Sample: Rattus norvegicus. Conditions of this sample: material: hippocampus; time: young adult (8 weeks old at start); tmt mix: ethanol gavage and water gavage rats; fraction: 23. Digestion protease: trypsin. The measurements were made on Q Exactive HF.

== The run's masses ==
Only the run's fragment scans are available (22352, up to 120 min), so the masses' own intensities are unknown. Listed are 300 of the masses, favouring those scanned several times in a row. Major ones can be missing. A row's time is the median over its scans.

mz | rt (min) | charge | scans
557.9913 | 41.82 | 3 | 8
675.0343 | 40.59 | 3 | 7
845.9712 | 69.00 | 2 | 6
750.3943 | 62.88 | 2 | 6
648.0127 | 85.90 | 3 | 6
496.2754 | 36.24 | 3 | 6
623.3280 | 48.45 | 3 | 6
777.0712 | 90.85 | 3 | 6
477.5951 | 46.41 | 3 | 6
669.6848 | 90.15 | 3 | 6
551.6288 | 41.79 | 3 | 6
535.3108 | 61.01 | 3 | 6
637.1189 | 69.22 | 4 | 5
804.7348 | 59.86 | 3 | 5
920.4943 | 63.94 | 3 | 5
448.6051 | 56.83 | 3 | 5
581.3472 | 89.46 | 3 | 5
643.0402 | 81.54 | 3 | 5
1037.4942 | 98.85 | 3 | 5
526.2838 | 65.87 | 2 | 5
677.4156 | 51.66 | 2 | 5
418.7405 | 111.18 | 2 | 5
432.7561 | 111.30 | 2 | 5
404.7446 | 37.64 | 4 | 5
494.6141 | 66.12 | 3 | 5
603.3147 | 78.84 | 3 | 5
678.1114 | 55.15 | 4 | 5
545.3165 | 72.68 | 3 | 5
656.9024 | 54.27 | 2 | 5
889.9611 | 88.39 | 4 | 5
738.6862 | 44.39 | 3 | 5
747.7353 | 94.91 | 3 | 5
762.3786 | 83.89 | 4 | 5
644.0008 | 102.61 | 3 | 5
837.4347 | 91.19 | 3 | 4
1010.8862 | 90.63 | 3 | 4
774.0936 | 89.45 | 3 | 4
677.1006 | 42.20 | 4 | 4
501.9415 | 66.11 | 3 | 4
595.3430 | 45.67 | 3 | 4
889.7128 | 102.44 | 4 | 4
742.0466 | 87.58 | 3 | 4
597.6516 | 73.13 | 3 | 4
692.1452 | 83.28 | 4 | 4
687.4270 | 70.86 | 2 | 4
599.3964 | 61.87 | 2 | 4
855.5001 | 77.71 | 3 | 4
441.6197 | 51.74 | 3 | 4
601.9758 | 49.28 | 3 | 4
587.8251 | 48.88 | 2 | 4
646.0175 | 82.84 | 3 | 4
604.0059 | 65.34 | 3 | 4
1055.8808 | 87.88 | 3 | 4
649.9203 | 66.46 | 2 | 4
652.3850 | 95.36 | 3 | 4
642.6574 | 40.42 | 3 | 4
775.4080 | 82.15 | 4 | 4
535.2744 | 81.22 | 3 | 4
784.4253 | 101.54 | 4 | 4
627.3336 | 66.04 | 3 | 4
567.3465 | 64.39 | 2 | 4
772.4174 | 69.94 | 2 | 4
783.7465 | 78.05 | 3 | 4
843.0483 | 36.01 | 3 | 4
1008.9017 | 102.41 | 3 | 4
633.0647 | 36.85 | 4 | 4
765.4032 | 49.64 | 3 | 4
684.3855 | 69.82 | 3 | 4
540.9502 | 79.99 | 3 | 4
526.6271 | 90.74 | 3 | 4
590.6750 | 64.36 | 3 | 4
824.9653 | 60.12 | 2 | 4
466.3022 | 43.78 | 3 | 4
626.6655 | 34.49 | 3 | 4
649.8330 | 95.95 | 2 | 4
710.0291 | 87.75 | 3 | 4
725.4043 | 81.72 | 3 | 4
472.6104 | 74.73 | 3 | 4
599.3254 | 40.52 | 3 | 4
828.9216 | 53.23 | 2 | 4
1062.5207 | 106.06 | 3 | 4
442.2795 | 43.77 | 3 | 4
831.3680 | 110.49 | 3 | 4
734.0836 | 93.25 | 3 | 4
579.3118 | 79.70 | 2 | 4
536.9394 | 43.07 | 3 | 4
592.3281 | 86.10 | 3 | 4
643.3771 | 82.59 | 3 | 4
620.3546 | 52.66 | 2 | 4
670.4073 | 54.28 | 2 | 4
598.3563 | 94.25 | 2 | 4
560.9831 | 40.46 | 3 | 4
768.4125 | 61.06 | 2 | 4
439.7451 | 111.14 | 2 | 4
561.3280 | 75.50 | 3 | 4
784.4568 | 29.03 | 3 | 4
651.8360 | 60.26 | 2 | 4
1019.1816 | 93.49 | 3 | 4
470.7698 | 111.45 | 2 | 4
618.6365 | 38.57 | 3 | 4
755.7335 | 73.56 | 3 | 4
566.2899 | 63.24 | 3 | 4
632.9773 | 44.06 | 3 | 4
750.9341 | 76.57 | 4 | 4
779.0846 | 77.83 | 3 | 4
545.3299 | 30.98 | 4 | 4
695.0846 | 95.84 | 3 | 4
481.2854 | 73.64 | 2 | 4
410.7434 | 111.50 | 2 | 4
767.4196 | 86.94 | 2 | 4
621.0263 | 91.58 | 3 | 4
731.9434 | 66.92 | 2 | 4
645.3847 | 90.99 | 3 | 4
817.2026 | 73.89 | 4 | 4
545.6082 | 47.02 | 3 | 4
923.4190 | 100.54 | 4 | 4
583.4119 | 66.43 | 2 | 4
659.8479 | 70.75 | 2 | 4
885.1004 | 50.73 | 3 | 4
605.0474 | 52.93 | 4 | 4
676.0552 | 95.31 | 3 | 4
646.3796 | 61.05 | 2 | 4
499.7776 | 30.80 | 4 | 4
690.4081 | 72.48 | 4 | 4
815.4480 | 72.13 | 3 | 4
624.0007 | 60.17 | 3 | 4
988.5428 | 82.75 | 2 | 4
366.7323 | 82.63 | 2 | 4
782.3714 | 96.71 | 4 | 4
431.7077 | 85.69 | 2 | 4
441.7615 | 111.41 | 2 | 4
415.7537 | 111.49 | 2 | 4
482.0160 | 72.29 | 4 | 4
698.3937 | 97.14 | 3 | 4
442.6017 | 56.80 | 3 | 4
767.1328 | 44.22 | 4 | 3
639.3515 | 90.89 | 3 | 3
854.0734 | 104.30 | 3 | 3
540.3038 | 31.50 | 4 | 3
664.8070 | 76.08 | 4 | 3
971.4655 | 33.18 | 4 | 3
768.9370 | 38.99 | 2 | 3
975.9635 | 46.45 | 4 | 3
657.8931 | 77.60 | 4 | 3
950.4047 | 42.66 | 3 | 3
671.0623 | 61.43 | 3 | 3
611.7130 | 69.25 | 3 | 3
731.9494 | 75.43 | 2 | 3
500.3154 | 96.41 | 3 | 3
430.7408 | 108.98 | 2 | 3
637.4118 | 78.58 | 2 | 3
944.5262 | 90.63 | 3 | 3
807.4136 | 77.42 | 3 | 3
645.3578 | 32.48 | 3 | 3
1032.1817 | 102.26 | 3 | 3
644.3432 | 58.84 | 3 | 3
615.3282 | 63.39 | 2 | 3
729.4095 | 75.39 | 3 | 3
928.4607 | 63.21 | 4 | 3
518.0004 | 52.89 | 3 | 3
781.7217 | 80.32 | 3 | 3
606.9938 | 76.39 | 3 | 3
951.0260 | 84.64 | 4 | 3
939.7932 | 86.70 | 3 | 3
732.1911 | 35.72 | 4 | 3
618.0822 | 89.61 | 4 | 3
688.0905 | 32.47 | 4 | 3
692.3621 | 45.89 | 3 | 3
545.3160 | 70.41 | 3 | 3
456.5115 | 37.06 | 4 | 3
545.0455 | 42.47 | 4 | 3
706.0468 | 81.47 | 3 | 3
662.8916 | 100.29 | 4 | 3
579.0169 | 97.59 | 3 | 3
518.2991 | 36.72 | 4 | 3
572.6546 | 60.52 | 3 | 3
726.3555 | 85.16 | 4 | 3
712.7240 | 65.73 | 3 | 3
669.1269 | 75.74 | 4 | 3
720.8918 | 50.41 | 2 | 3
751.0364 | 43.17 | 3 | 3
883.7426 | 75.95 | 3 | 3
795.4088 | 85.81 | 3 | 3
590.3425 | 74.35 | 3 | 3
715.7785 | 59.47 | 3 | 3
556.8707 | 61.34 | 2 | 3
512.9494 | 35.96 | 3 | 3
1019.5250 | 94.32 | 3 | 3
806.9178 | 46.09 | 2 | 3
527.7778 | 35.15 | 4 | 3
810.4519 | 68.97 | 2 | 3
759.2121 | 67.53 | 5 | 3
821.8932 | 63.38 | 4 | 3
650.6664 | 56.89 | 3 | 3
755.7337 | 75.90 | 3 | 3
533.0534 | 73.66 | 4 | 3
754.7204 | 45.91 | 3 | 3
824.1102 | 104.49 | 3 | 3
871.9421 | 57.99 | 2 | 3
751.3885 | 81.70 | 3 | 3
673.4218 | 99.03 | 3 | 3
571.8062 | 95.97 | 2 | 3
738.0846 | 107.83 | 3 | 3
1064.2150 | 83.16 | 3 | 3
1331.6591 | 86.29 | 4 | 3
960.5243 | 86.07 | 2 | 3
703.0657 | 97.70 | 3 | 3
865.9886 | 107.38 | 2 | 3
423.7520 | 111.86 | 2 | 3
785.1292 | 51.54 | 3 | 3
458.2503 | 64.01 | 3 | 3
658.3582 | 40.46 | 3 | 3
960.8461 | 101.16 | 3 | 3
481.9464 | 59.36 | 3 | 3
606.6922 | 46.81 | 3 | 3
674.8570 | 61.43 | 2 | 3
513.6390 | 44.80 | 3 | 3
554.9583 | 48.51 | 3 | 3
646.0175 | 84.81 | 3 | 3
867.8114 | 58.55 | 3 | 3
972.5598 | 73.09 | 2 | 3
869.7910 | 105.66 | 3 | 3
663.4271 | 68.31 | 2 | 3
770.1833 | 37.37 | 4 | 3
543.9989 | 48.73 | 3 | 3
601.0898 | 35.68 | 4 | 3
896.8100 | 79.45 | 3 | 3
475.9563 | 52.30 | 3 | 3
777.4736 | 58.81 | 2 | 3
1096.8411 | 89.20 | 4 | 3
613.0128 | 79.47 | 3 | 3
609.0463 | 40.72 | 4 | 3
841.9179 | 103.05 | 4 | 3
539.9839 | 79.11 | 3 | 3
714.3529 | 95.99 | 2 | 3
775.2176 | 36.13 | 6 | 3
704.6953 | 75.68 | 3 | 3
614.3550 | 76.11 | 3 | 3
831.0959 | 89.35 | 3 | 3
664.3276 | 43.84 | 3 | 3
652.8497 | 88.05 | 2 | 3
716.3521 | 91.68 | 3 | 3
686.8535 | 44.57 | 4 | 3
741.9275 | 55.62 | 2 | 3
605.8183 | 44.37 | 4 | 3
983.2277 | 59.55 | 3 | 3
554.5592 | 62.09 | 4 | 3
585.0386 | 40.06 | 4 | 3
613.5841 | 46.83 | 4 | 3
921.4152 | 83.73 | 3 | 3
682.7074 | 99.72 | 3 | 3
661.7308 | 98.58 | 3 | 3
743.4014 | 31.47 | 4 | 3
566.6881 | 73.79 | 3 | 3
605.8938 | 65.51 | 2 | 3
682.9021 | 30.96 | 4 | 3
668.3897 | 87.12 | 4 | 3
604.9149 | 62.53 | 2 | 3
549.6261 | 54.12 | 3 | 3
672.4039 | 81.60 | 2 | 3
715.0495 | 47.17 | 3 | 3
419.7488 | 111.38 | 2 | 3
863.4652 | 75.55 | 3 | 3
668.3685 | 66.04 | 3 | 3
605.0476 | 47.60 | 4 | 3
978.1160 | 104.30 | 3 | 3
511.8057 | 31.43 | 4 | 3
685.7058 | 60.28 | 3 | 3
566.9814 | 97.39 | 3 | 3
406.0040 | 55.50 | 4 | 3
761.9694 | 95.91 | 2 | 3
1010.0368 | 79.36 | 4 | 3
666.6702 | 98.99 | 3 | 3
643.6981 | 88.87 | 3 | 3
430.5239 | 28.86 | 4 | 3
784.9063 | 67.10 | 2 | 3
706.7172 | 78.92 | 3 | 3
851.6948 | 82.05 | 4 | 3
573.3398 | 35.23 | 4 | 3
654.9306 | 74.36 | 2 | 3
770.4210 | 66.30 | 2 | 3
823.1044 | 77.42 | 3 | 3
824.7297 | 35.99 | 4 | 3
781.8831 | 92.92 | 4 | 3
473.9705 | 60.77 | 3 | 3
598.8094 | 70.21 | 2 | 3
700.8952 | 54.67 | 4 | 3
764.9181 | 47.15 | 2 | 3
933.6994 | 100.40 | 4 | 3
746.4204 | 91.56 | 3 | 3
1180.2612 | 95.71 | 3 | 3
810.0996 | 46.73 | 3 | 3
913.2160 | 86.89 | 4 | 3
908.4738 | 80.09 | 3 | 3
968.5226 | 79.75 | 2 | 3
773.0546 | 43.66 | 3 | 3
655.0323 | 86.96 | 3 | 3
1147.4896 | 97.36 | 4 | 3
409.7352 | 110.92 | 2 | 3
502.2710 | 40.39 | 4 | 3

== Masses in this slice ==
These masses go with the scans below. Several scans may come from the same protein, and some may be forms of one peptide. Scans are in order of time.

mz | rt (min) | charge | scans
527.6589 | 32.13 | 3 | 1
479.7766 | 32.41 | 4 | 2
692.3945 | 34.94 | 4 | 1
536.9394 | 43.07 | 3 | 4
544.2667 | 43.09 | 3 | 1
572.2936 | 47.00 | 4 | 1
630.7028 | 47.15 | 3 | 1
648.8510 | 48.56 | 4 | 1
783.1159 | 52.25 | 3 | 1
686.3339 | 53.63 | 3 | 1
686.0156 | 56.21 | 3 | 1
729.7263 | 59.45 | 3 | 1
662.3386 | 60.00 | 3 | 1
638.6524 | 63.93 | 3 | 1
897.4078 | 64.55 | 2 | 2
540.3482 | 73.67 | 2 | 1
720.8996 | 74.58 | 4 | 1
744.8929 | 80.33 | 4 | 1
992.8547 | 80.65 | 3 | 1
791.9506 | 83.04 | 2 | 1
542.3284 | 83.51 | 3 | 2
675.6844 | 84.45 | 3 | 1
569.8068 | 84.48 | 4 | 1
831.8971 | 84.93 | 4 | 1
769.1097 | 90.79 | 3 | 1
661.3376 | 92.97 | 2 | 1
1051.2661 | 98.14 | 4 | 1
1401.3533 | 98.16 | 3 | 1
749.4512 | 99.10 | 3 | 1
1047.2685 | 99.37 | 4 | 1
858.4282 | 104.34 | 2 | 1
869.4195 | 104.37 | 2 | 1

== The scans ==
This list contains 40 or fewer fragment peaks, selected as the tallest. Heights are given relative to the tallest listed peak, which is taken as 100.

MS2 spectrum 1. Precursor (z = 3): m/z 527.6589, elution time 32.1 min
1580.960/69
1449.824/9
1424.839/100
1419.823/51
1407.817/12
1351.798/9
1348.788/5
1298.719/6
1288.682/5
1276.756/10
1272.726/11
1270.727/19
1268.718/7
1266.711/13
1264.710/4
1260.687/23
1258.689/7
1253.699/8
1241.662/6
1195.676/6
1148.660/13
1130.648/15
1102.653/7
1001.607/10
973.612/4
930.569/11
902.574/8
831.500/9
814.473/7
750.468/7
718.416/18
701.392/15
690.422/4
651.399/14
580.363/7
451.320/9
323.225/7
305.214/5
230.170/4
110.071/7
Identified fragments:
305.214 intact tag
451.320 y1
580.363 y2
651.399 y3
690.422 a3
701.392 b3-17
718.416 b3
750.468 y4
814.473 b4-17
831.500 b4
902.574 a5
930.569 b5
973.612 a6
1001.607 b6
1102.653 a7
1130.648 b7
1580.960 precursor
Proposed peptide: (tmtpro)-RQEIVAEK(tmtpro) [very strong]
Source protein: Coronin (Coro1c, A6J220)

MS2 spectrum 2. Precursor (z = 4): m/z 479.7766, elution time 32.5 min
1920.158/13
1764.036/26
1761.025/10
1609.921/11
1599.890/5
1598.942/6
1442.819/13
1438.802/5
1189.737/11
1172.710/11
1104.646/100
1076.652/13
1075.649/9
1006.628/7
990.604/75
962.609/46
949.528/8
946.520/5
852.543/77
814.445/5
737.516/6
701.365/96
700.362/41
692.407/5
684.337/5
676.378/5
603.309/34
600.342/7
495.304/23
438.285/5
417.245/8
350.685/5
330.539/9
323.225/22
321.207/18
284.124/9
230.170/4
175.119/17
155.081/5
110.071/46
Identified fragments:
110.071 immonium H
175.119 y1
284.124 int(PGE)
330.539 b3^3+
350.685 y6^2+
417.245 y3
495.304 b3^2+
603.309 y5
700.362 y6
737.516 b1
852.543 b2
Proposed peptide: (tmtpro)-K(tmtpro)DHNIPGELER [very strong]
Source protein: Myosin-10 (Myh10, Q9JLT0)

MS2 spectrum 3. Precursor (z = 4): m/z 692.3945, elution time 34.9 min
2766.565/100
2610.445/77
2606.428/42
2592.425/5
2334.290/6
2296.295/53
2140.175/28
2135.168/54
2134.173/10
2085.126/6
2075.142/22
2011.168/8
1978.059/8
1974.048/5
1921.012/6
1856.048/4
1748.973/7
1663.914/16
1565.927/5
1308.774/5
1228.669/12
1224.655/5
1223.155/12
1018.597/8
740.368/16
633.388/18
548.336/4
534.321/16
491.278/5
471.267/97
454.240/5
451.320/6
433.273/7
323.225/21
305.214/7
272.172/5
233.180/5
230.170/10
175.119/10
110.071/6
Identified fragments:
175.119 y1
305.214 intact tag
433.273 b1
454.240 y4-17
471.267 y4
534.321 b2
633.388 b3
1018.597 y6
1565.927 y8
1663.914 y9-17
1748.973 b10
1921.012 y11-17
2134.173 y13
2296.295 b12
2334.290 y15
2592.425 b15
2766.565 precursor
Proposed peptide: (tmtpro)-QTVPVEQDK(tmtpro)DK(tmtpro)DPQAR [strong]
Source protein: Neuronal PAS domain-containing protein 1 (Npas1, A6J8B4)

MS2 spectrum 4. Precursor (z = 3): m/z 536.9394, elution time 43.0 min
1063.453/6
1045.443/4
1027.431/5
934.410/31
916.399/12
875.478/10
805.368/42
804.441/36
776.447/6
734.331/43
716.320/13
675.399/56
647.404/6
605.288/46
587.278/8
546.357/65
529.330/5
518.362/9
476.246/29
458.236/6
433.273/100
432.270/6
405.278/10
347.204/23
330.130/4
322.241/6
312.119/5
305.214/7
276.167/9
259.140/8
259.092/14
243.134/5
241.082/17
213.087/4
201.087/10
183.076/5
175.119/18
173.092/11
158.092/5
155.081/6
Identified fragments:
155.081 int(AT-18)
158.092 y1-17
173.092 int(AT)
175.119 y1
183.076 int(EA-18)
201.087 int(EA)
241.082 int(EE-18)
243.134 int(LE)
259.092 int(EE)
259.140 y2-17
276.167 y2
305.214 intact tag
312.119 int(EEA-18)
330.130 int(EEA)
347.204 y3
405.278 a1
433.273 b1
458.236 y4-18
476.246 y4
518.362 a2
529.330 b2-17
546.357 b2
587.278 y5-18
605.288 y5
647.404 a3
675.399 b3
716.320 y6-18
734.331 y6
776.447 a4
804.441 b4
805.368 y7
875.478 b5
916.399 y8-18
934.410 y8
1045.443 y9-18
1063.453 y9
Proposed peptide: (tmtpro)-QLEEAEEEATR [very strong]
Source protein: Myosin-10 (Myh10, Q9JLT0)

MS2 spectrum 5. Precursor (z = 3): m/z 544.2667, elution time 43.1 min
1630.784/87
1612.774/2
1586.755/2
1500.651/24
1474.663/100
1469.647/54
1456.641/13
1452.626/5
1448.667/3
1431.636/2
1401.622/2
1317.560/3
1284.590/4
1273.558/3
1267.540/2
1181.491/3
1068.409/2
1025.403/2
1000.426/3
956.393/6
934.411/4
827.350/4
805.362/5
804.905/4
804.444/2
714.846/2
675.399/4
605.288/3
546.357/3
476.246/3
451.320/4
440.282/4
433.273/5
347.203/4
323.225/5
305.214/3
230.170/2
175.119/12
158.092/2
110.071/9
Identified fragments:
158.092 y1-17
175.119 y1
305.214 intact tag
347.203 y3
433.273 b1
476.246 y4
546.357 b2
605.288 y5
675.399 b3
805.362 y7
956.393 y8
1068.409 y9-17
1181.491 y10-17
1284.590 b8
1630.784 precursor
Proposed peptide: (tmtpro)-QLEEAEEEATR with a sodium ion in place of a proton (+21.982 Da); the site is not settled [weak]
Source protein: Myosin-10 (Myh10, Q9JLT0), if the peptide is right

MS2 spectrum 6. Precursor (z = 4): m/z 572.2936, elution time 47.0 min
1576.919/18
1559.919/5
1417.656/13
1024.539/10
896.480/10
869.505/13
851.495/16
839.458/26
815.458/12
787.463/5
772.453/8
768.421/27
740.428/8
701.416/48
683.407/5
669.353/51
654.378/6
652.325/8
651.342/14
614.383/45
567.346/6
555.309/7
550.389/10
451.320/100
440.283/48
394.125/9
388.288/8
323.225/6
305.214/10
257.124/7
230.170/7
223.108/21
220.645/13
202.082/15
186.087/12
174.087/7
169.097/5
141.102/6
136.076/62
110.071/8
Identified fragments:
136.076 immonium Y
141.102 int(PA-28)
169.097 int(PA)
186.087 int(GQ)
257.124 int(AGQ)
305.214 intact tag
394.125 int(YDD)
451.320 y1
614.383 y2
651.342 b3-18
652.325 b3-17
669.353 b3
683.407 y3-18
701.416 y3
740.428 a4
768.421 b4
772.453 y4
839.458 b5
851.495 y5-18
869.505 y5
896.480 b6
1024.539 b7
1417.656 b10
Proposed peptide: (tmtpro)-NSYVAGQYDDPASYK(tmtpro) [very strong]
Source protein: Glucose-6-phosphate 1-dehydrogenase (G6pdx, P05370)

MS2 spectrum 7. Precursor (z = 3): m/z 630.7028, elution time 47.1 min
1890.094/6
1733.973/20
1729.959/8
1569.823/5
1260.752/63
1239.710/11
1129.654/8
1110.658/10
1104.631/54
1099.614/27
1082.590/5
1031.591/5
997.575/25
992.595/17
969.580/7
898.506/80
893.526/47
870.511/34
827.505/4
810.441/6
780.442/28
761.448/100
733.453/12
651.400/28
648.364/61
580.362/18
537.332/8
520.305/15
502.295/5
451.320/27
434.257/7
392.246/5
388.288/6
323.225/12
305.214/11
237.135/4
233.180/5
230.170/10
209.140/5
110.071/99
Identified fragments:
110.071 immonium H
209.140 int(HV-28)
237.135 int(HV)
305.214 intact tag
392.246 b1
451.320 y1
502.295 b2-18
520.305 b2
580.362 y2
648.364 b3
651.400 y3
733.453 a4
761.448 b4
780.442 y4
870.511 a5
893.526 y5
898.506 b5
969.580 a6
992.595 y6
997.575 b6
1110.658 b7
1129.654 y7
1239.710 b8
1890.094 precursor
Proposed peptide: (tmtpro)-SQQLHVLEAEK(tmtpro) [very strong]
Source protein: Myomegalin (Pde4dip, Q9WUJ3)

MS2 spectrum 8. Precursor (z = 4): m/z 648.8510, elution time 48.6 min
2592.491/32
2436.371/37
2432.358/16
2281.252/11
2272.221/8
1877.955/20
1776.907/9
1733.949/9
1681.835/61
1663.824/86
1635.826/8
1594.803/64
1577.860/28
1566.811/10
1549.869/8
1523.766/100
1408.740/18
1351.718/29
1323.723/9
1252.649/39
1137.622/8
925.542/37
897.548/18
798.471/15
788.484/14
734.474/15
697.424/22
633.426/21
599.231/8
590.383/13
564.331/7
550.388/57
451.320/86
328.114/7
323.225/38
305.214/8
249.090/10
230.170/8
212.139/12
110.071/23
Identified fragments:
110.071 immonium H
249.090 int(TM(ox))
305.214 intact tag
328.114 int(PDD)
451.320 y1
550.388 y2
590.383 b3
599.231 int(PDDVGD)
633.426 y3-64
697.424 y3
734.474 y4-64
788.484 b5
798.471 y4
897.548 a6
925.542 b6
1137.622 b8
1252.649 b9
1323.723 y10-17
1351.718 b10
1408.740 b11
1523.766 b12
1566.811 a13
1594.803 b13
1663.824 b14-18
1681.835 b14
1776.907 b15-18
1877.955 b16-18
Proposed peptide: (tmtpro)-VSVPTHPDDVGDASLTM(ox)VK(tmtpro) [very strong]
Source protein: Versican core protein (Vcan, D4A8Y6)

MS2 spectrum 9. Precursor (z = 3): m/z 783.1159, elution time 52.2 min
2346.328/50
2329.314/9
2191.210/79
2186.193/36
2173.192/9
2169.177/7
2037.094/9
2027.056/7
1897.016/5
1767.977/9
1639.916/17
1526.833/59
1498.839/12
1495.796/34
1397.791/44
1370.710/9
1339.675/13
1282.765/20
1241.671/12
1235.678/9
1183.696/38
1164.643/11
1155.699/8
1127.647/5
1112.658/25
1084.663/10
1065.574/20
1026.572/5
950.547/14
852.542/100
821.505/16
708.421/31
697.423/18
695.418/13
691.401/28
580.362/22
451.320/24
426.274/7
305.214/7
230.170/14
Identified fragments:
305.214 intact tag
451.320 y1
580.362 y2
691.401 y3-17
708.421 y3
821.505 y4
852.542 b2
950.547 y5
1065.574 y6
1084.663 a4
1112.658 b4
1155.699 a5
1164.643 y7
1183.696 b5
1235.678 y8
1282.765 b6
1397.791 b7
1495.796 y10
1498.839 a8
1526.833 b8
1639.916 b9
1767.977 b10
1897.016 b11
Proposed peptide: (tmtpro)-K(tmtpro)DPYAVDEIQEK(tmtpro) [very strong]
Source protein: Versican core protein (Vcan, D4A8Y6)

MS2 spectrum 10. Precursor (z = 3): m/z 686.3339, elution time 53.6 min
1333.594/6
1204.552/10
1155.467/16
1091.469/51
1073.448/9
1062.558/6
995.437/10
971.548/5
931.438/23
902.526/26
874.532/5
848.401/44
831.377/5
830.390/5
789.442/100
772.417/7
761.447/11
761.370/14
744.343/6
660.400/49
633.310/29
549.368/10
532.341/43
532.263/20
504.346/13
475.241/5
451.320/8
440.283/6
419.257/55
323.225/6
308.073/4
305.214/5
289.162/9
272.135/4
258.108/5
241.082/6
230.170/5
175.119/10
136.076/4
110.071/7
Identified fragments:
175.119 y1
258.108 int(QE)
272.135 y2-17
289.162 y2
305.214 intact tag
308.073 int(C(cam)M(ox))
419.257 b1
475.241 y3
504.346 a2
532.263 y4
532.341 b2
633.310 y5
660.400 b3
744.343 y6-17
761.370 y6
761.447 a4
772.417 b4-17
789.442 b4
830.390 y7-18
831.377 y7-17
848.401 y7
874.532 a5
902.526 b5
931.438 y8-64
995.437 y8
1062.558 b6
1091.469 y9-64
1155.467 y9
1204.552 y10-64
1333.594 y11-64
Proposed peptide: (tmtpro)-NIQEIC(cam)M(ox)SQTGWNR [very strong]
Source protein: Glucose-6-phosphate 1-dehydrogenase (G6pdx, P05370)

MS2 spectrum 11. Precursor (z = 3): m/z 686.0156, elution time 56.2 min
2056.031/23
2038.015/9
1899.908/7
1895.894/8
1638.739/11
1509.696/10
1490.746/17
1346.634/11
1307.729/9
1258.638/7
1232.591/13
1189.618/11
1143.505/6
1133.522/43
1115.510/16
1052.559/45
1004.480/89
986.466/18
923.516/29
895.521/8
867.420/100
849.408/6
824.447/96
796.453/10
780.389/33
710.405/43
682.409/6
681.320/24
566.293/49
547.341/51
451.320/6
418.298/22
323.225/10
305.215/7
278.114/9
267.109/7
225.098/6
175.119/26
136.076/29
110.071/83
Identified fragments:
110.071 immonium H
136.076 immonium Y
175.119 y1
225.098 int(HS)
267.109 int(EH)
278.114 int(YN)
305.215 intact tag
418.298 b1
547.341 b2
566.293 y4
681.320 y5
682.409 a3
710.405 b3
780.389 y6
796.453 a4
824.447 b4
849.408 y7-18
867.420 y7
895.521 a5
923.516 b5
986.466 y8-18
1004.480 y8
1052.559 b6
1115.510 y9-18
1133.522 y9
1189.618 b7
1232.591 y10
1258.638 b8-18
1346.634 y11
1490.746 b10
1509.696 y12
1638.739 y13
2056.031 precursor
Proposed peptide: (tmtpro)-IEYNVEHSVDYVER [very strong]
Source protein: Syntaxin-1B (Stx1b, P61265)

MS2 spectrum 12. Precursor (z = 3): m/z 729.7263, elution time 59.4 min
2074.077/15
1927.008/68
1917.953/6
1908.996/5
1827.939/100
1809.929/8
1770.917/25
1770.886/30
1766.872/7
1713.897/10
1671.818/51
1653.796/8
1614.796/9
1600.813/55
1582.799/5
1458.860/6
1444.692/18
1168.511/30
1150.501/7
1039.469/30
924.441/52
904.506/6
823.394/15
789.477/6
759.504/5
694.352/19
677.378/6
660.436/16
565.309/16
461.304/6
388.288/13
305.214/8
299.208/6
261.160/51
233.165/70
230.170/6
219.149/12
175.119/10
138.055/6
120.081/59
Identified fragments:
120.081 immonium F
175.119 y1
233.165 a2
261.160 b2
305.214 intact tag
565.309 y4
660.436 int(GGIK(tmtpro))
677.378 int(K(tmtpro)ED)
694.352 y5
823.394 y6
924.441 y7
1039.469 y8
1150.501 y9-18
1168.511 y9
1582.799 y10-18
1600.813 y10
1713.897 y11
1770.917 y12
1809.929 y13-18
1827.939 y13
1908.996 y14-18
1927.008 y14
2074.077 y15
Proposed peptide: IFVGGIK(tmtpro)EDTEEYNLR [very strong]
Source protein: Heterogeneous nuclear ribonucleoprotein A3 (Hnrnpa3, Q6URK4)

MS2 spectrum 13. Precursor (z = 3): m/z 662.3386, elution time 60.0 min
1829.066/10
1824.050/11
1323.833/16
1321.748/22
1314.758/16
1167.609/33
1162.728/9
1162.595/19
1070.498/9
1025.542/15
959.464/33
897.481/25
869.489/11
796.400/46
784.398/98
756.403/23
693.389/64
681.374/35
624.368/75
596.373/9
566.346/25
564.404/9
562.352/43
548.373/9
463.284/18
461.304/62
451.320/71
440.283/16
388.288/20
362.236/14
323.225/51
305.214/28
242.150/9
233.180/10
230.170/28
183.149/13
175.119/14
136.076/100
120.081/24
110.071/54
Identified fragments:
136.076 immonium Y
242.150 int(LQ)
305.214 intact tag
362.236 b1
451.320 y1
461.304 b2
566.346 y2
596.373 a3
624.368 b3
681.374 y3
756.403 a4
784.398 b4
796.400 y4
869.489 a5
897.481 b5
959.464 y5
1025.542 b6
1070.498 y6-17
Proposed peptide: (tmtpro)-GVYC(cam)LQYDDDK(tmtpro) isolated at M+1 [very strong]
Source protein: F-box and WD repeat domain containing 11 (Fbxw11, A0A8I6GIW9)

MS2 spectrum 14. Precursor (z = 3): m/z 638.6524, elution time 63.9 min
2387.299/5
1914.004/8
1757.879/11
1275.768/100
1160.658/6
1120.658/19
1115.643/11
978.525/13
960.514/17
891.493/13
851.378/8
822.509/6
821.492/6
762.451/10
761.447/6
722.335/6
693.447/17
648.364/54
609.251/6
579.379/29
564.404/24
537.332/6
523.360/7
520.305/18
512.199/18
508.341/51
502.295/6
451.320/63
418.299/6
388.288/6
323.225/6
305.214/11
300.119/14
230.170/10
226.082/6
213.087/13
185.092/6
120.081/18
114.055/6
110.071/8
Identified fragments:
114.055 b1
300.119 int(DPS)
305.214 intact tag
451.320 y1
508.341 y2
512.199 int(PDPSD)
579.379 y3
609.251 int(PDPSDP)
1160.658 y8
Proposed peptide: (ac)-AEPDPSDPLENQAGK(tmtpro) [strong]
Source protein: NAD-dependent protein deacetylase (Sirt2, A6J9K9)

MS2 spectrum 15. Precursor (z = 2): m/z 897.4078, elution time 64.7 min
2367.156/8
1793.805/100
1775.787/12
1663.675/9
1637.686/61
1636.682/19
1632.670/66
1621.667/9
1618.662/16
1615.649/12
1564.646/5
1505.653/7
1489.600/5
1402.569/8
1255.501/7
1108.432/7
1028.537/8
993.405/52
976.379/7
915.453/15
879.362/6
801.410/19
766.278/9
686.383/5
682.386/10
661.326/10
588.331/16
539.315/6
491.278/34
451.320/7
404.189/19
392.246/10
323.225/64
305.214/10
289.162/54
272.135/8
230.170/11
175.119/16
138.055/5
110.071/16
Identified fragments:
175.119 y1
272.135 y2-17
289.162 y2
305.214 intact tag
392.246 b1
404.189 y3
539.315 b2
686.383 b3
766.278 y6
801.410 b4
879.362 y7
915.453 b5
976.379 y8-17
993.405 y8
1028.537 b6
1108.432 y9
1255.501 y10
1402.569 y11
1505.653 b10
1793.805 precursor
Proposed peptide: (tmtpro)-SFFDNISC(cam)DDNR [very strong]
Source protein: LSM14A mRNA processing body assembly factor (Lsm14a, A0A0G2JUK2)

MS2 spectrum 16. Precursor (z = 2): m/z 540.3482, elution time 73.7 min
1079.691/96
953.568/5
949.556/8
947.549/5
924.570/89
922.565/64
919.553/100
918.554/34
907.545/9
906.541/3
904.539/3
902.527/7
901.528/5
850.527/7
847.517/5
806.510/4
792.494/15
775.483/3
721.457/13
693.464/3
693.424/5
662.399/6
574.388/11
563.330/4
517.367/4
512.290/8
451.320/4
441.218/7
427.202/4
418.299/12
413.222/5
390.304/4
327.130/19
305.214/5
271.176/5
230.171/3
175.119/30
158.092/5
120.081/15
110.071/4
Identified fragments:
120.081 immonium F
158.092 y1-17
175.119 y1
271.176 y2-17
305.214 intact tag
390.304 a1
418.299 b1
517.367 b2
563.330 y5
574.388 b3
662.399 y6
693.464 a4
721.457 b4
792.494 b5
1079.691 precursor
Proposed peptide: (tmtpro)-LVGFALR [very strong]
Source protein: H(+)/Cl(-) exchange transporter 3 (Clcn3, P51792)

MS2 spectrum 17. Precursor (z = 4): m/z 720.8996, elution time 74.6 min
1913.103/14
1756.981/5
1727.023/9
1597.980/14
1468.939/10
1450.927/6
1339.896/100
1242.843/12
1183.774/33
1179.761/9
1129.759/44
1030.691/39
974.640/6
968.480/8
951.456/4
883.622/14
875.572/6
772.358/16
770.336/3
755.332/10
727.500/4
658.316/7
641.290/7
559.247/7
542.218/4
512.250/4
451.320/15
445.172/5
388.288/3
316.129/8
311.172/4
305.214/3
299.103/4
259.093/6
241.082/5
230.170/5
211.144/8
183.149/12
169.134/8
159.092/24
Identified fragments:
159.092 immonium W
183.149 int(PI-28)
211.144 int(PI)
241.082 int(EE-18)
259.093 int(EE)
305.214 intact tag
311.172 int(VNP)
316.129 int(WE)
445.172 int(WEE)
451.320 y1
512.250 int(PVWE)
542.218 b6-17
559.247 b6
641.290 b7-17
658.316 b7
755.332 b8-17
770.336 int(PVWEEE)
772.358 b8
883.622 y2
951.456 b10-17
968.480 b10
1030.691 y3
1129.759 y4
1242.843 y5
1339.896 y6
1450.927 y7-18
1468.939 y7
1597.980 y8
1727.023 y9
1913.103 y10
Proposed peptide: TSQGNAVNPVWEEEPIVFK(tmtpro)K(tmtpro) [very strong]
Source protein: 1-phosphatidylinositol 4,5-bisphosphate phosphodiesterase beta-1 (Plcb1, P10687)

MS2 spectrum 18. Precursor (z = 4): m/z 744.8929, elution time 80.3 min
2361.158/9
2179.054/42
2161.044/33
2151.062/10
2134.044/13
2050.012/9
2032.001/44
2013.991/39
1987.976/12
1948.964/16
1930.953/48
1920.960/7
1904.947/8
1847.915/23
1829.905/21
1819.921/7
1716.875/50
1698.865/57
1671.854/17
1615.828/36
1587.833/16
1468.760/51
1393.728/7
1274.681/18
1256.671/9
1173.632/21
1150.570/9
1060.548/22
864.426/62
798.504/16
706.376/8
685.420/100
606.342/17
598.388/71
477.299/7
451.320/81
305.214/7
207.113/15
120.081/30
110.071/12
Identified fragments:
110.071 immonium H
120.081 immonium F
305.214 intact tag
451.320 y1
477.299 b2
598.388 y2
606.342 b3
685.420 y3
706.376 b10^2+
798.504 y4
864.426 b5
1060.548 b7
1173.632 b8
1256.671 b9-18
1274.681 b9
1393.728 b10-18
1468.760 b11
1587.833 a12
1615.828 b12
1698.865 b13-18
1716.875 b13
1819.921 a14
1829.905 b14-18
1847.915 b14
1920.960 a15
1930.953 b15-18
1948.964 b15
2032.001 b16-18
2050.012 b16
2151.062 a17
2161.044 b17-18
2179.054 b17
2361.158 b19-18
Proposed peptide: (tmtpro)-TAEEEPVITHGFTMTTEISFK(tmtpro) [very strong]
Source protein: 1-phosphatidylinositol 4,5-bisphosphate phosphodiesterase beta-1 (Plcb1, P10687)

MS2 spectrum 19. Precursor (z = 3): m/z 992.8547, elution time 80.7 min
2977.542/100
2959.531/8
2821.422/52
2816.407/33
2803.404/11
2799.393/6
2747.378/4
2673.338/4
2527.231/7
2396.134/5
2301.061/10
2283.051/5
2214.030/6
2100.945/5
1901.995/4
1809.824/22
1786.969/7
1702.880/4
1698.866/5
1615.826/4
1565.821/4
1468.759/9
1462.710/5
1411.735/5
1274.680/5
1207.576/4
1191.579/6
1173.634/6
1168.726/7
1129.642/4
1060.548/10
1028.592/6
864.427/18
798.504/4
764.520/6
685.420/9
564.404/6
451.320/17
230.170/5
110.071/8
Same neutral mass as scan 18, at another charge and at about the same time. Recurring here: scan 18's b7, b8, b9, b11, b12, y1, y3 and y4.
Identified fragments:
110.071 immonium H
451.320 y1
685.420 y3
798.504 y4
864.427 b5
1028.592 y6
1060.548 b7
1129.642 y7
1173.634 b8
1274.680 b9
1411.735 b10
1468.759 b11
1565.821 y11
1615.826 b12
1698.866 b13-18
1702.880 y12
Proposed peptide: (tmtpro)-TAEEEPVITHGFTMTTEISFK(tmtpro) [very strong]
Source protein: 1-phosphatidylinositol 4,5-bisphosphate phosphodiesterase beta-1 (Plcb1, P10687)

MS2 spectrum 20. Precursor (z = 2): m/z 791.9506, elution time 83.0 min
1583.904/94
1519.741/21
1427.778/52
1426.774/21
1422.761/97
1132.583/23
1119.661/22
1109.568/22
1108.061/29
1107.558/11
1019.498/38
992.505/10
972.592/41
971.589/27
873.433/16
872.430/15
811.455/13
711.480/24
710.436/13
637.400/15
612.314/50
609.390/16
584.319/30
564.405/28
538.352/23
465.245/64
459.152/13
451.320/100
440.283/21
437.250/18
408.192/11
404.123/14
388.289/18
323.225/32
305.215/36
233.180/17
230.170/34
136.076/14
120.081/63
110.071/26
Identified fragments:
120.081 immonium F
136.076 immonium Y
305.215 intact tag
408.192 int(FPY)
437.250 a1
451.320 y1
465.245 b1
564.405 y2
584.319 a2
612.314 b2
872.430 b4
873.433 b4 M+1
971.589 y5
1019.498 b5
1132.583 b6
Proposed peptide: (tmtpro)-C(cam)FPYFLK(tmtpro) [very strong]
Source protein: Thiol methyltransferase 1A (Tmt1a, Q3KRE2)

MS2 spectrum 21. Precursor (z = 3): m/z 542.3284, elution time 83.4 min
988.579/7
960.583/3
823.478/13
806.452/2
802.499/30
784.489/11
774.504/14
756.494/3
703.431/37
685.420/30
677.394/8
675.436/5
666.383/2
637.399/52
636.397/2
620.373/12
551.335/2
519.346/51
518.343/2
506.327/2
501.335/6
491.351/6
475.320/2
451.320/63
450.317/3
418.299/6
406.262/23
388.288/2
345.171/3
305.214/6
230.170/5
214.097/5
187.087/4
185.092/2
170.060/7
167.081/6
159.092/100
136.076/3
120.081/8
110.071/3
Identified fragments:
159.092 immonium W
167.081 int(PS-18)
185.092 int(PS)
305.214 intact tag
406.262 b1
451.320 y1
491.351 a2
501.335 b2-18
519.346 b2
620.373 y2-17
637.399 y2
675.436 a4
685.420 b4-18
703.431 b4
774.504 a5
784.489 b5-18
802.499 b5
806.452 y3-17
823.478 y3
960.583 a6
988.579 b6
Proposed peptide: (tmtpro)-TIPSVWWK(tmtpro) [very strong]
Source protein: Lysophosphatidylserine lipase ABHD12 (Abhd12, Q6AYT7)

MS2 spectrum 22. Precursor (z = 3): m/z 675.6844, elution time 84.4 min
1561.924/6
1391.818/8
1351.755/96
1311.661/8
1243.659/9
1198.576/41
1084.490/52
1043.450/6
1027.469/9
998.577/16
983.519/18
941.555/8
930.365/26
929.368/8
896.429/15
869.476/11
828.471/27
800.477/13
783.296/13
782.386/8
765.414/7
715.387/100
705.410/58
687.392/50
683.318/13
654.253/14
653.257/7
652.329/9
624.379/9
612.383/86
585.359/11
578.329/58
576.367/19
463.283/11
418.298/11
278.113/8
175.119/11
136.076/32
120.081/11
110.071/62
Identified fragments:
110.071 immonium H
120.081 immonium F
175.119 y1
418.298 b1
578.329 b2
683.318 y5
687.392 a3
715.387 b3
782.386 y6
800.477 a4
828.471 b4
896.429 y7
941.555 b5
998.577 b6
1027.469 y8
1084.490 y9
1243.659 b8
Proposed peptide: (tmtpro)-LC(cam)HLLGMNVMEFTR [very strong]
Source protein: Myosin-10 (Myh10, Q9JLT0)
Probable co-eluting peptide: (tmtpro)-MTDIM(ox)TEGITIVEDINK(tmtpro)R, 4+, precursor 676.62. Ions: b3 652.329, b4 765.414, y9 1391.818, y11 1561.924

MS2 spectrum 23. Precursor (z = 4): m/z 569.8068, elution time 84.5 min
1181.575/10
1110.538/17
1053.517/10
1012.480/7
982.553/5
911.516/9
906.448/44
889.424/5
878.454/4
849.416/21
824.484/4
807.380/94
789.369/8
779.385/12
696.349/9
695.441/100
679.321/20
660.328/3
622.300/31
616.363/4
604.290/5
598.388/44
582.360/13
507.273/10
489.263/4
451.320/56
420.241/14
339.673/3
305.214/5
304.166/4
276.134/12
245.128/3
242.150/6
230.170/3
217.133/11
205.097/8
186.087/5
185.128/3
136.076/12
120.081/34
Identified fragments:
120.081 immonium F
185.128 int(AL)
186.087 int(GQ)
205.097 int(FG)
217.133 int(PF-28)
242.150 int(GAL)
245.128 int(PF)
276.134 int(FGA)
304.166 int(VFG)
305.214 intact tag
420.241 b1
451.320 y1
489.263 b2-18
507.273 b2
598.388 y2
604.290 b3-18
622.300 b3
679.321 b4
695.441 y3
779.385 a5
789.369 b5-18
807.380 b5
824.484 y4
878.454 a6
889.424 b6-17
906.448 b6
911.516 y5
982.553 y6
1053.517 b7
1110.538 b8
1181.575 b9
Proposed peptide: (tmtpro)-DSDGQVFGALASEPFK(tmtpro) [very strong]
Source protein: Oxidation resistance protein 1 (Oxr1, Q4V8B0)

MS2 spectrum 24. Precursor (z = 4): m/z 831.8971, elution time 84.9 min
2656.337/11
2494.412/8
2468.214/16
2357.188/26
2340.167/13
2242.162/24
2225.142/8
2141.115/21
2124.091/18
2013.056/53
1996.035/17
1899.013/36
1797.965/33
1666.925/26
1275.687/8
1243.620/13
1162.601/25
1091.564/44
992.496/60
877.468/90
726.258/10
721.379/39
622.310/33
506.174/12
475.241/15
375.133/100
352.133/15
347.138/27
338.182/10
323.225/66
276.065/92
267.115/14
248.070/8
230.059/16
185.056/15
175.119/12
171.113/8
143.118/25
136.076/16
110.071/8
Identified fragments:
110.071 immonium H
136.076 immonium Y
175.119 y1
338.182 y2
347.138 int(NTM)
352.133 int(MYG)
475.241 y3
622.310 y4
721.379 y5
877.468 y7
992.496 y8
1091.564 y9
1162.601 y10
1275.687 y11
Proposed peptide: (tmtpro)-C(cam)DVMYGIEDTQNTMSLAVDGVVFHYR [strong]
Source protein: Versican core protein (Vcan, D4A8Y6)

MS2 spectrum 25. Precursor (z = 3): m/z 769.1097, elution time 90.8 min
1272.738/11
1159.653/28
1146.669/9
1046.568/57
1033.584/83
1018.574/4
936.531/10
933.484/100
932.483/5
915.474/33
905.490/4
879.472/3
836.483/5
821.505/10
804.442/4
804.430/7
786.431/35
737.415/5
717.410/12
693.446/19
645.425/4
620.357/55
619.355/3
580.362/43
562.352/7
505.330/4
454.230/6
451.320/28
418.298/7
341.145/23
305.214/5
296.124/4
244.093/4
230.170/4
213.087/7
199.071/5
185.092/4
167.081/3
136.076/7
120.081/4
Identified fragments:
167.081 int(PS-18)
185.092 int(PS)
213.087 int(DP)
244.093 int(DQ)
305.214 intact tag
341.145 int(PDQ)
418.298 b1
451.320 y1
454.230 int(LPDQ)
505.330 b2
562.352 y2-18
580.362 y2
620.357 b3
693.446 y3
717.410 b4
786.431 b5-18
804.442 b5
821.505 y4
905.490 a6
915.474 b6-18
933.484 b6
936.531 y5
1018.574 a7
1033.584 y6
1046.568 b7
1146.669 y7
1159.653 b8
1272.738 b9
Proposed peptide: (tmtpro)-LSDPSELLLPDQIEK(tmtpro) [very strong]
Source protein: Oxidation resistance protein 1 (Oxr1, Q4V8B0)

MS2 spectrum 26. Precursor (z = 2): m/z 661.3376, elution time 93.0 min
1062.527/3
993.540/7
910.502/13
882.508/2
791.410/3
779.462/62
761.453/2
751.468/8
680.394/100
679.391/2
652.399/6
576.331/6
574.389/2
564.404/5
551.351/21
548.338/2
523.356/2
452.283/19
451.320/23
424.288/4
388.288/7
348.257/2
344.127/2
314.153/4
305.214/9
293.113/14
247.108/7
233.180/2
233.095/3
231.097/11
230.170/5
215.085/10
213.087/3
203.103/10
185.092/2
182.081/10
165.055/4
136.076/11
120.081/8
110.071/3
Identified fragments:
120.081 immonium F
136.076 immonium Y
182.081 y1
203.103 int(TE-28)
213.087 int(TE-18)
215.085 int(MT-18)
231.097 int(TE)
233.095 int(MT)
293.113 y2-18
305.214 intact tag
424.288 a1
452.283 b1
523.356 a2
551.351 b2
652.399 a3
680.394 b3
751.468 a4
761.453 b4-18
779.462 b4
882.508 a5
910.502 b5
993.540 b6-18
Proposed peptide: (tmtpro)-FVEVMTEY [very strong]
Source protein: Syntaxin-1B (Stx1b, P61265)

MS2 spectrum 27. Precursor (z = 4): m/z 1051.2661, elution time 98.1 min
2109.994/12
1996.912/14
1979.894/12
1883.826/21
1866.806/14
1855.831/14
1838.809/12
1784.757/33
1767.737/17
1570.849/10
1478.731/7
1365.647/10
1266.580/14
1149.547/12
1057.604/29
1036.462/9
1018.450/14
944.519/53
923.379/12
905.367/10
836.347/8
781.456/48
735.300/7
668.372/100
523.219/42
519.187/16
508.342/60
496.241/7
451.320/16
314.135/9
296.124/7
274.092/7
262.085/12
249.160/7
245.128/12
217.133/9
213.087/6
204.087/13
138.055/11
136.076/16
Identified fragments:
136.076 immonium Y
213.087 int(DP)
217.133 int(PF-28)
245.128 int(PF)
262.085 b2
296.124 int(PDT-18)
314.135 int(PDT)
451.320 y1
508.342 y2
519.187 b4
523.219 int(PFYD)
668.372 y3
735.300 int(PFYDPD)
781.456 y4
944.519 y5
1057.604 y6
1570.849 y11
1767.737 b16-17
1784.757 b16
1855.831 a17
1866.806 b17-17
1883.826 b17
1979.894 b18-17
1996.912 b18
2109.994 b19
Proposed peptide: NM(ox)QEPIALHEMDTSNGVLLPFYDPDTSIIYLC(cam)GK(tmtpro) [strong]
Source protein: Coronin (Coro1c, A6J220)

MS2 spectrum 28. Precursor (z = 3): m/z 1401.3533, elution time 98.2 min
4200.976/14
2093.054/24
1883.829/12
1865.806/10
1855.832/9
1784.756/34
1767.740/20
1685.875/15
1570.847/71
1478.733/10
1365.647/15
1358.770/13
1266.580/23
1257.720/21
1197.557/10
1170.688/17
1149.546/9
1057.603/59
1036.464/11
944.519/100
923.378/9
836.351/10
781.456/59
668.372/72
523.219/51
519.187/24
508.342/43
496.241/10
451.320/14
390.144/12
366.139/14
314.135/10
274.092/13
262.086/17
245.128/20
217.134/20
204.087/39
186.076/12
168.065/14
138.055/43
Same neutral mass as scan 27, in a different charge state and at about the same time. The peaks in common include scan 27's b17, y1, y2, y3, y4, y5, y6 and y11.
Identified fragments:
217.134 int(PF-28)
245.128 int(PF)
262.086 b2
314.135 int(PDT)
390.144 b3
451.320 y1
508.342 y2
519.187 b4
523.219 int(PFYD)
668.372 y3
781.456 y4
944.519 y5
1057.603 y6
1170.688 y7
1257.720 y8
1358.770 y9
1570.847 y11
1685.875 y12
1767.740 b16-17
1784.756 b16
1855.832 a17
1865.806 b17-18
1883.829 b17
2093.054 y15
Proposed peptide: NM(ox)QEPIALHEMDTSNGVLLPFYDPDTSIIYLC(cam)GK(tmtpro) [very strong]
Source protein: Coronin (Coro1c, A6J220)

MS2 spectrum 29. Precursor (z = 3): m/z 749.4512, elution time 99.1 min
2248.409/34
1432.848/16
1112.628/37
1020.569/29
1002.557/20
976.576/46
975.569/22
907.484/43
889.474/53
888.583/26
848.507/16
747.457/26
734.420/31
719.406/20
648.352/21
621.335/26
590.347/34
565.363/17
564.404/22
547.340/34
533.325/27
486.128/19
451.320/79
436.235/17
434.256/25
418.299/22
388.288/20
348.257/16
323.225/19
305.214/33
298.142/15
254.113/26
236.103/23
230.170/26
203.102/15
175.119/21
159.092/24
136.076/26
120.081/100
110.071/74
Identified fragments:
110.071 immonium H
120.081 immonium F
305.214 intact tag
418.299 b1
451.320 y1
565.363 y2
719.406 b10-18^2+
747.457 b4
888.583 y5
975.569 b6
1112.628 b7
Proposed peptide: (tmtpro)-LSELVEHVFPLLNK(tmtpro) [very strong]
Source protein: phosphatidate phosphatase (Lpin2, A0A0G2JY62)

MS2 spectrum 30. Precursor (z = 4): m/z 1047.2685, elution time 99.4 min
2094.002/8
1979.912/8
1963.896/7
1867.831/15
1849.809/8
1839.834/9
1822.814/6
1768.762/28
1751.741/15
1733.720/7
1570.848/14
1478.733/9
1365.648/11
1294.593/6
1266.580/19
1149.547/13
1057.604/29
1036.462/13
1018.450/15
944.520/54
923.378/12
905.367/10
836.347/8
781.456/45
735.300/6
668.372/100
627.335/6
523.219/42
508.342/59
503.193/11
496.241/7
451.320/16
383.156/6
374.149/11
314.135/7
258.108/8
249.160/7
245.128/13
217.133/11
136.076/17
Relative to scan 27, the neutral mass is about 15.99 Da lighter. The peaks in common include scan 27's y1, y2, y3, y4, y5, y6 and y11. Shifted by that mass: scan 27's b4 to 503.193, b16 to 1768.762, b17 to 1867.831, b19 to 2094.002.
Identified fragments:
136.076 immonium Y
217.133 int(PF-28)
245.128 int(PF)
258.108 int(QE)
314.135 int(PDT)
374.149 b3
451.320 y1
503.193 b4
508.342 y2
523.219 int(PFYD)
627.335 int(PDTSII)
668.372 y3
735.300 int(PFYDPD)
781.456 y4
944.520 y5
1057.604 y6
1294.593 b11
1570.848 y11
1751.741 b16-17
1768.762 b16
1839.834 a17
1849.809 b17-18
1867.831 b17
1963.896 b18-17
2094.002 b19
Proposed peptide: NMQEPIALHEMDTSNGVLLPFYDPDTSIIYLC(cam)GK(tmtpro) [strong]
Source protein: Coronin (Coro1c, A6J220)

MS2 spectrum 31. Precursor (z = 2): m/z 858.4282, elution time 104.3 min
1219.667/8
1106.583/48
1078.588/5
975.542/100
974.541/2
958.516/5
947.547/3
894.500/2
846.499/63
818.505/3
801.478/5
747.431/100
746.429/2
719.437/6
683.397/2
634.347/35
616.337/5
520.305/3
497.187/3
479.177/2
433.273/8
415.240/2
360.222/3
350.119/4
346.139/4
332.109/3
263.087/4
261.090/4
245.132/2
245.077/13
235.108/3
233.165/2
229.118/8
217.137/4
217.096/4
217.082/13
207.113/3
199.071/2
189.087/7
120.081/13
Identified fragments:
120.081 immonium F
189.087 int(SE-28)
199.071 int(SE-18)
207.113 int(FS-28)
217.082 int(SE)
217.096 int(FS-18)
217.137 int(MI-28)
229.118 int(VE)
235.108 int(FS)
245.077 y2-18
245.132 int(MI)
261.090 int(EM)
263.087 y2
332.109 y3-18
350.119 y3
433.273 b1
479.177 y4-18
497.187 y4
520.305 b2
616.337 b3-18
634.347 b3
719.437 a4
747.431 b4
818.505 a5
846.499 b5
947.547 a6
958.516 b6-17
975.542 b6
1078.588 a7
1106.583 b7
1219.667 b8
Proposed peptide: (tmtpro)-QSNLVEMIFSED [very strong]
Source protein: Thioredoxin domain-containing protein 17 (Txndc17, B0K010)

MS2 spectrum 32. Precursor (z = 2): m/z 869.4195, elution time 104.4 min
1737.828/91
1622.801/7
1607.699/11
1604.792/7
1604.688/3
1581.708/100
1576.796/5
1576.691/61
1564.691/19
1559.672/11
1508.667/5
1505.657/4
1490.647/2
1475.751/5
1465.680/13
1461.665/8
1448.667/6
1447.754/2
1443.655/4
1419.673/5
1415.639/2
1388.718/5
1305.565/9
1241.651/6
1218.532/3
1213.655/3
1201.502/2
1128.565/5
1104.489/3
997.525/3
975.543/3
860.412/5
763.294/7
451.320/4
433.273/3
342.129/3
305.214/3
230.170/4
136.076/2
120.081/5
Identified fragments:
120.081 immonium F
305.214 intact tag
433.273 b1
860.412 precursor-18^2+
997.525 b6
1104.489 y9
1128.565 b7
1201.502 y10-17
1213.655 a8
1218.532 y10
1241.651 b8
1305.565 y11
1388.718 b9
1447.754 a10
1475.751 b10
1576.796 a11
1604.792 b11
1737.828 precursor
Proposed peptide: (tmtpro)-QSNLVEMIFSED with a sodium ion in place of a proton (+21.982 Da) (unlocalised) [weak]
Source protein: Thioredoxin domain-containing protein 17 (Txndc17, B0K010), if the peptide is right

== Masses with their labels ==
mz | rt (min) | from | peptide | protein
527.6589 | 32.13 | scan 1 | (tmtpro)-RQEIVAEK(tmtpro) | Coro1c
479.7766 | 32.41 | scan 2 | (tmtpro)-K(tmtpro)DHNIPGELER | Myh10
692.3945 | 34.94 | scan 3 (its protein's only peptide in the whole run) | (tmtpro)-QTVPVEQDK(tmtpro)DK(tmtpro)DPQAR | Npas1 (rests on one peptide)
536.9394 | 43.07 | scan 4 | (tmtpro)-QLEEAEEEATR | Myh10
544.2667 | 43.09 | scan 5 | (tmtpro)-QLEEAEEEATR + a sodium ion in place of a proton (+21.982 Da) (site open) (only a guess) | Myh10, if the peptide is right
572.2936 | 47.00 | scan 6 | (tmtpro)-NSYVAGQYDDPASYK(tmtpro) | G6pdx
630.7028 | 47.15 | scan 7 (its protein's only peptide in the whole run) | (tmtpro)-SQQLHVLEAEK(tmtpro) | Pde4dip (rests on one peptide)
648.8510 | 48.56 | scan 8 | (tmtpro)-VSVPTHPDDVGDASLTM(ox)VK(tmtpro) | Vcan
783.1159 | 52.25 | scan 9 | (tmtpro)-K(tmtpro)DPYAVDEIQEK(tmtpro) | Vcan
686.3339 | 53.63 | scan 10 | (tmtpro)-NIQEIC(cam)M(ox)SQTGWNR | G6pdx
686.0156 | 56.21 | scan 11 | (tmtpro)-IEYNVEHSVDYVER | Stx1b
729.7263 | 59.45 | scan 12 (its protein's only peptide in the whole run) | IFVGGIK(tmtpro)EDTEEYNLR | Hnrnpa3 (rests on one peptide)
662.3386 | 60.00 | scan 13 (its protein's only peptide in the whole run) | (tmtpro)-GVYC(cam)LQYDDDK(tmtpro) isolated at M+1 | Fbxw11 (rests on one peptide)
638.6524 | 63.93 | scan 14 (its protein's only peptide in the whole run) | (ac)-AEPDPSDPLENQAGK(tmtpro) | Sirt2 (rests on one peptide)
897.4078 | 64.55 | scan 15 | (tmtpro)-SFFDNISC(cam)DDNR | Lsm14a
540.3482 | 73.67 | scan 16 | (tmtpro)-LVGFALR | Clcn3
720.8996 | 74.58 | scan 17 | TSQGNAVNPVWEEEPIVFK(tmtpro)K(tmtpro) | Plcb1
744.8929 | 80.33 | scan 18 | (tmtpro)-TAEEEPVITHGFTMTTEISFK(tmtpro) | Plcb1
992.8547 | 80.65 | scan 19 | (tmtpro)-TAEEEPVITHGFTMTTEISFK(tmtpro) | Plcb1
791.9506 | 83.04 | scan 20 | (tmtpro)-C(cam)FPYFLK(tmtpro) | Tmt1a
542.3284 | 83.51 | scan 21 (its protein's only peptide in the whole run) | (tmtpro)-TIPSVWWK(tmtpro) | Abhd12 (rests on one peptide)
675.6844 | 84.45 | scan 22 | (tmtpro)-LC(cam)HLLGMNVMEFTR | Myh10
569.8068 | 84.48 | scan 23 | (tmtpro)-DSDGQVFGALASEPFK(tmtpro) | Oxr1
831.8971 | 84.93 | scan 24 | (tmtpro)-C(cam)DVMYGIEDTQNTMSLAVDGVVFHYR | Vcan
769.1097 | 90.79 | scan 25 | (tmtpro)-LSDPSELLLPDQIEK(tmtpro) | Oxr1
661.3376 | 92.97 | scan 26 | (tmtpro)-FVEVMTEY | Stx1b
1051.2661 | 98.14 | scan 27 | NM(ox)QEPIALHEMDTSNGVLLPFYDPDTSIIYLC(cam)GK(tmtpro) | Coro1c
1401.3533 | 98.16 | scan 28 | NM(ox)QEPIALHEMDTSNGVLLPFYDPDTSIIYLC(cam)GK(tmtpro) | Coro1c
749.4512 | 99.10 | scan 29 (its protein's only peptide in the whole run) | (tmtpro)-LSELVEHVFPLLNK(tmtpro) | Lpin2 (rests on one peptide)
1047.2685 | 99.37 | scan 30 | NMQEPIALHEMDTSNGVLLPFYDPDTSIIYLC(cam)GK(tmtpro) | Coro1c
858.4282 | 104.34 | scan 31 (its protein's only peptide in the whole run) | (tmtpro)-QSNLVEMIFSED | Txndc17 (rests on one peptide)
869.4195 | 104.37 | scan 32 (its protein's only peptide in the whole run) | (tmtpro)-QSNLVEMIFSED + a sodium ion in place of a proton (+21.982 Da) (site open) (only a guess) | Txndc17, if the peptide is right (rests on one peptide)

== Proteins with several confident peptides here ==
- Scans 1, 27, 28 and 30: 2 peptides of Coronin (Coro1c, A6J220). These scans cover residues 205-212 and 252-285 of its 474 residues.
- Scans 2, 4 and 22: 3 peptides of Myosin-10 (Myh10, Q9JLT0). These scans cover residues 206-216, 381-394 and 1885-1895 of its 1976 residues. Scan 5 may belong here too.
- Scans 6 and 10: 2 peptides of Glucose-6-phosphate 1-dehydrogenase (G6pdx, P05370). These scans cover residues 105-119 and 153-166 of its 515 residues.
- Scans 8, 9 and 24: 3 peptides of Versican core protein (Vcan, D4A8Y6). These scans cover residues 101-119, 130-155 and 697-708 of its 3357 residues.
- Scans 11 and 26: 2 peptides of Syntaxin-1B (Stx1b, P61265). These scans cover residues 126-133 and 232-245 of its 288 residues.
- Scans 17, 18 and 19: 2 peptides of 1-phosphatidylinositol 4,5-bisphosphate phosphodiesterase beta-1 (Plcb1, P10687). These scans cover residues 369-389 and 717-736 of its 1216 residues.
- Scans 23 and 25: 2 peptides of Oxidation resistance protein 1 (Oxr1, Q4V8B0). These scans cover residues 673-687 and 734-749 of its 839 residues.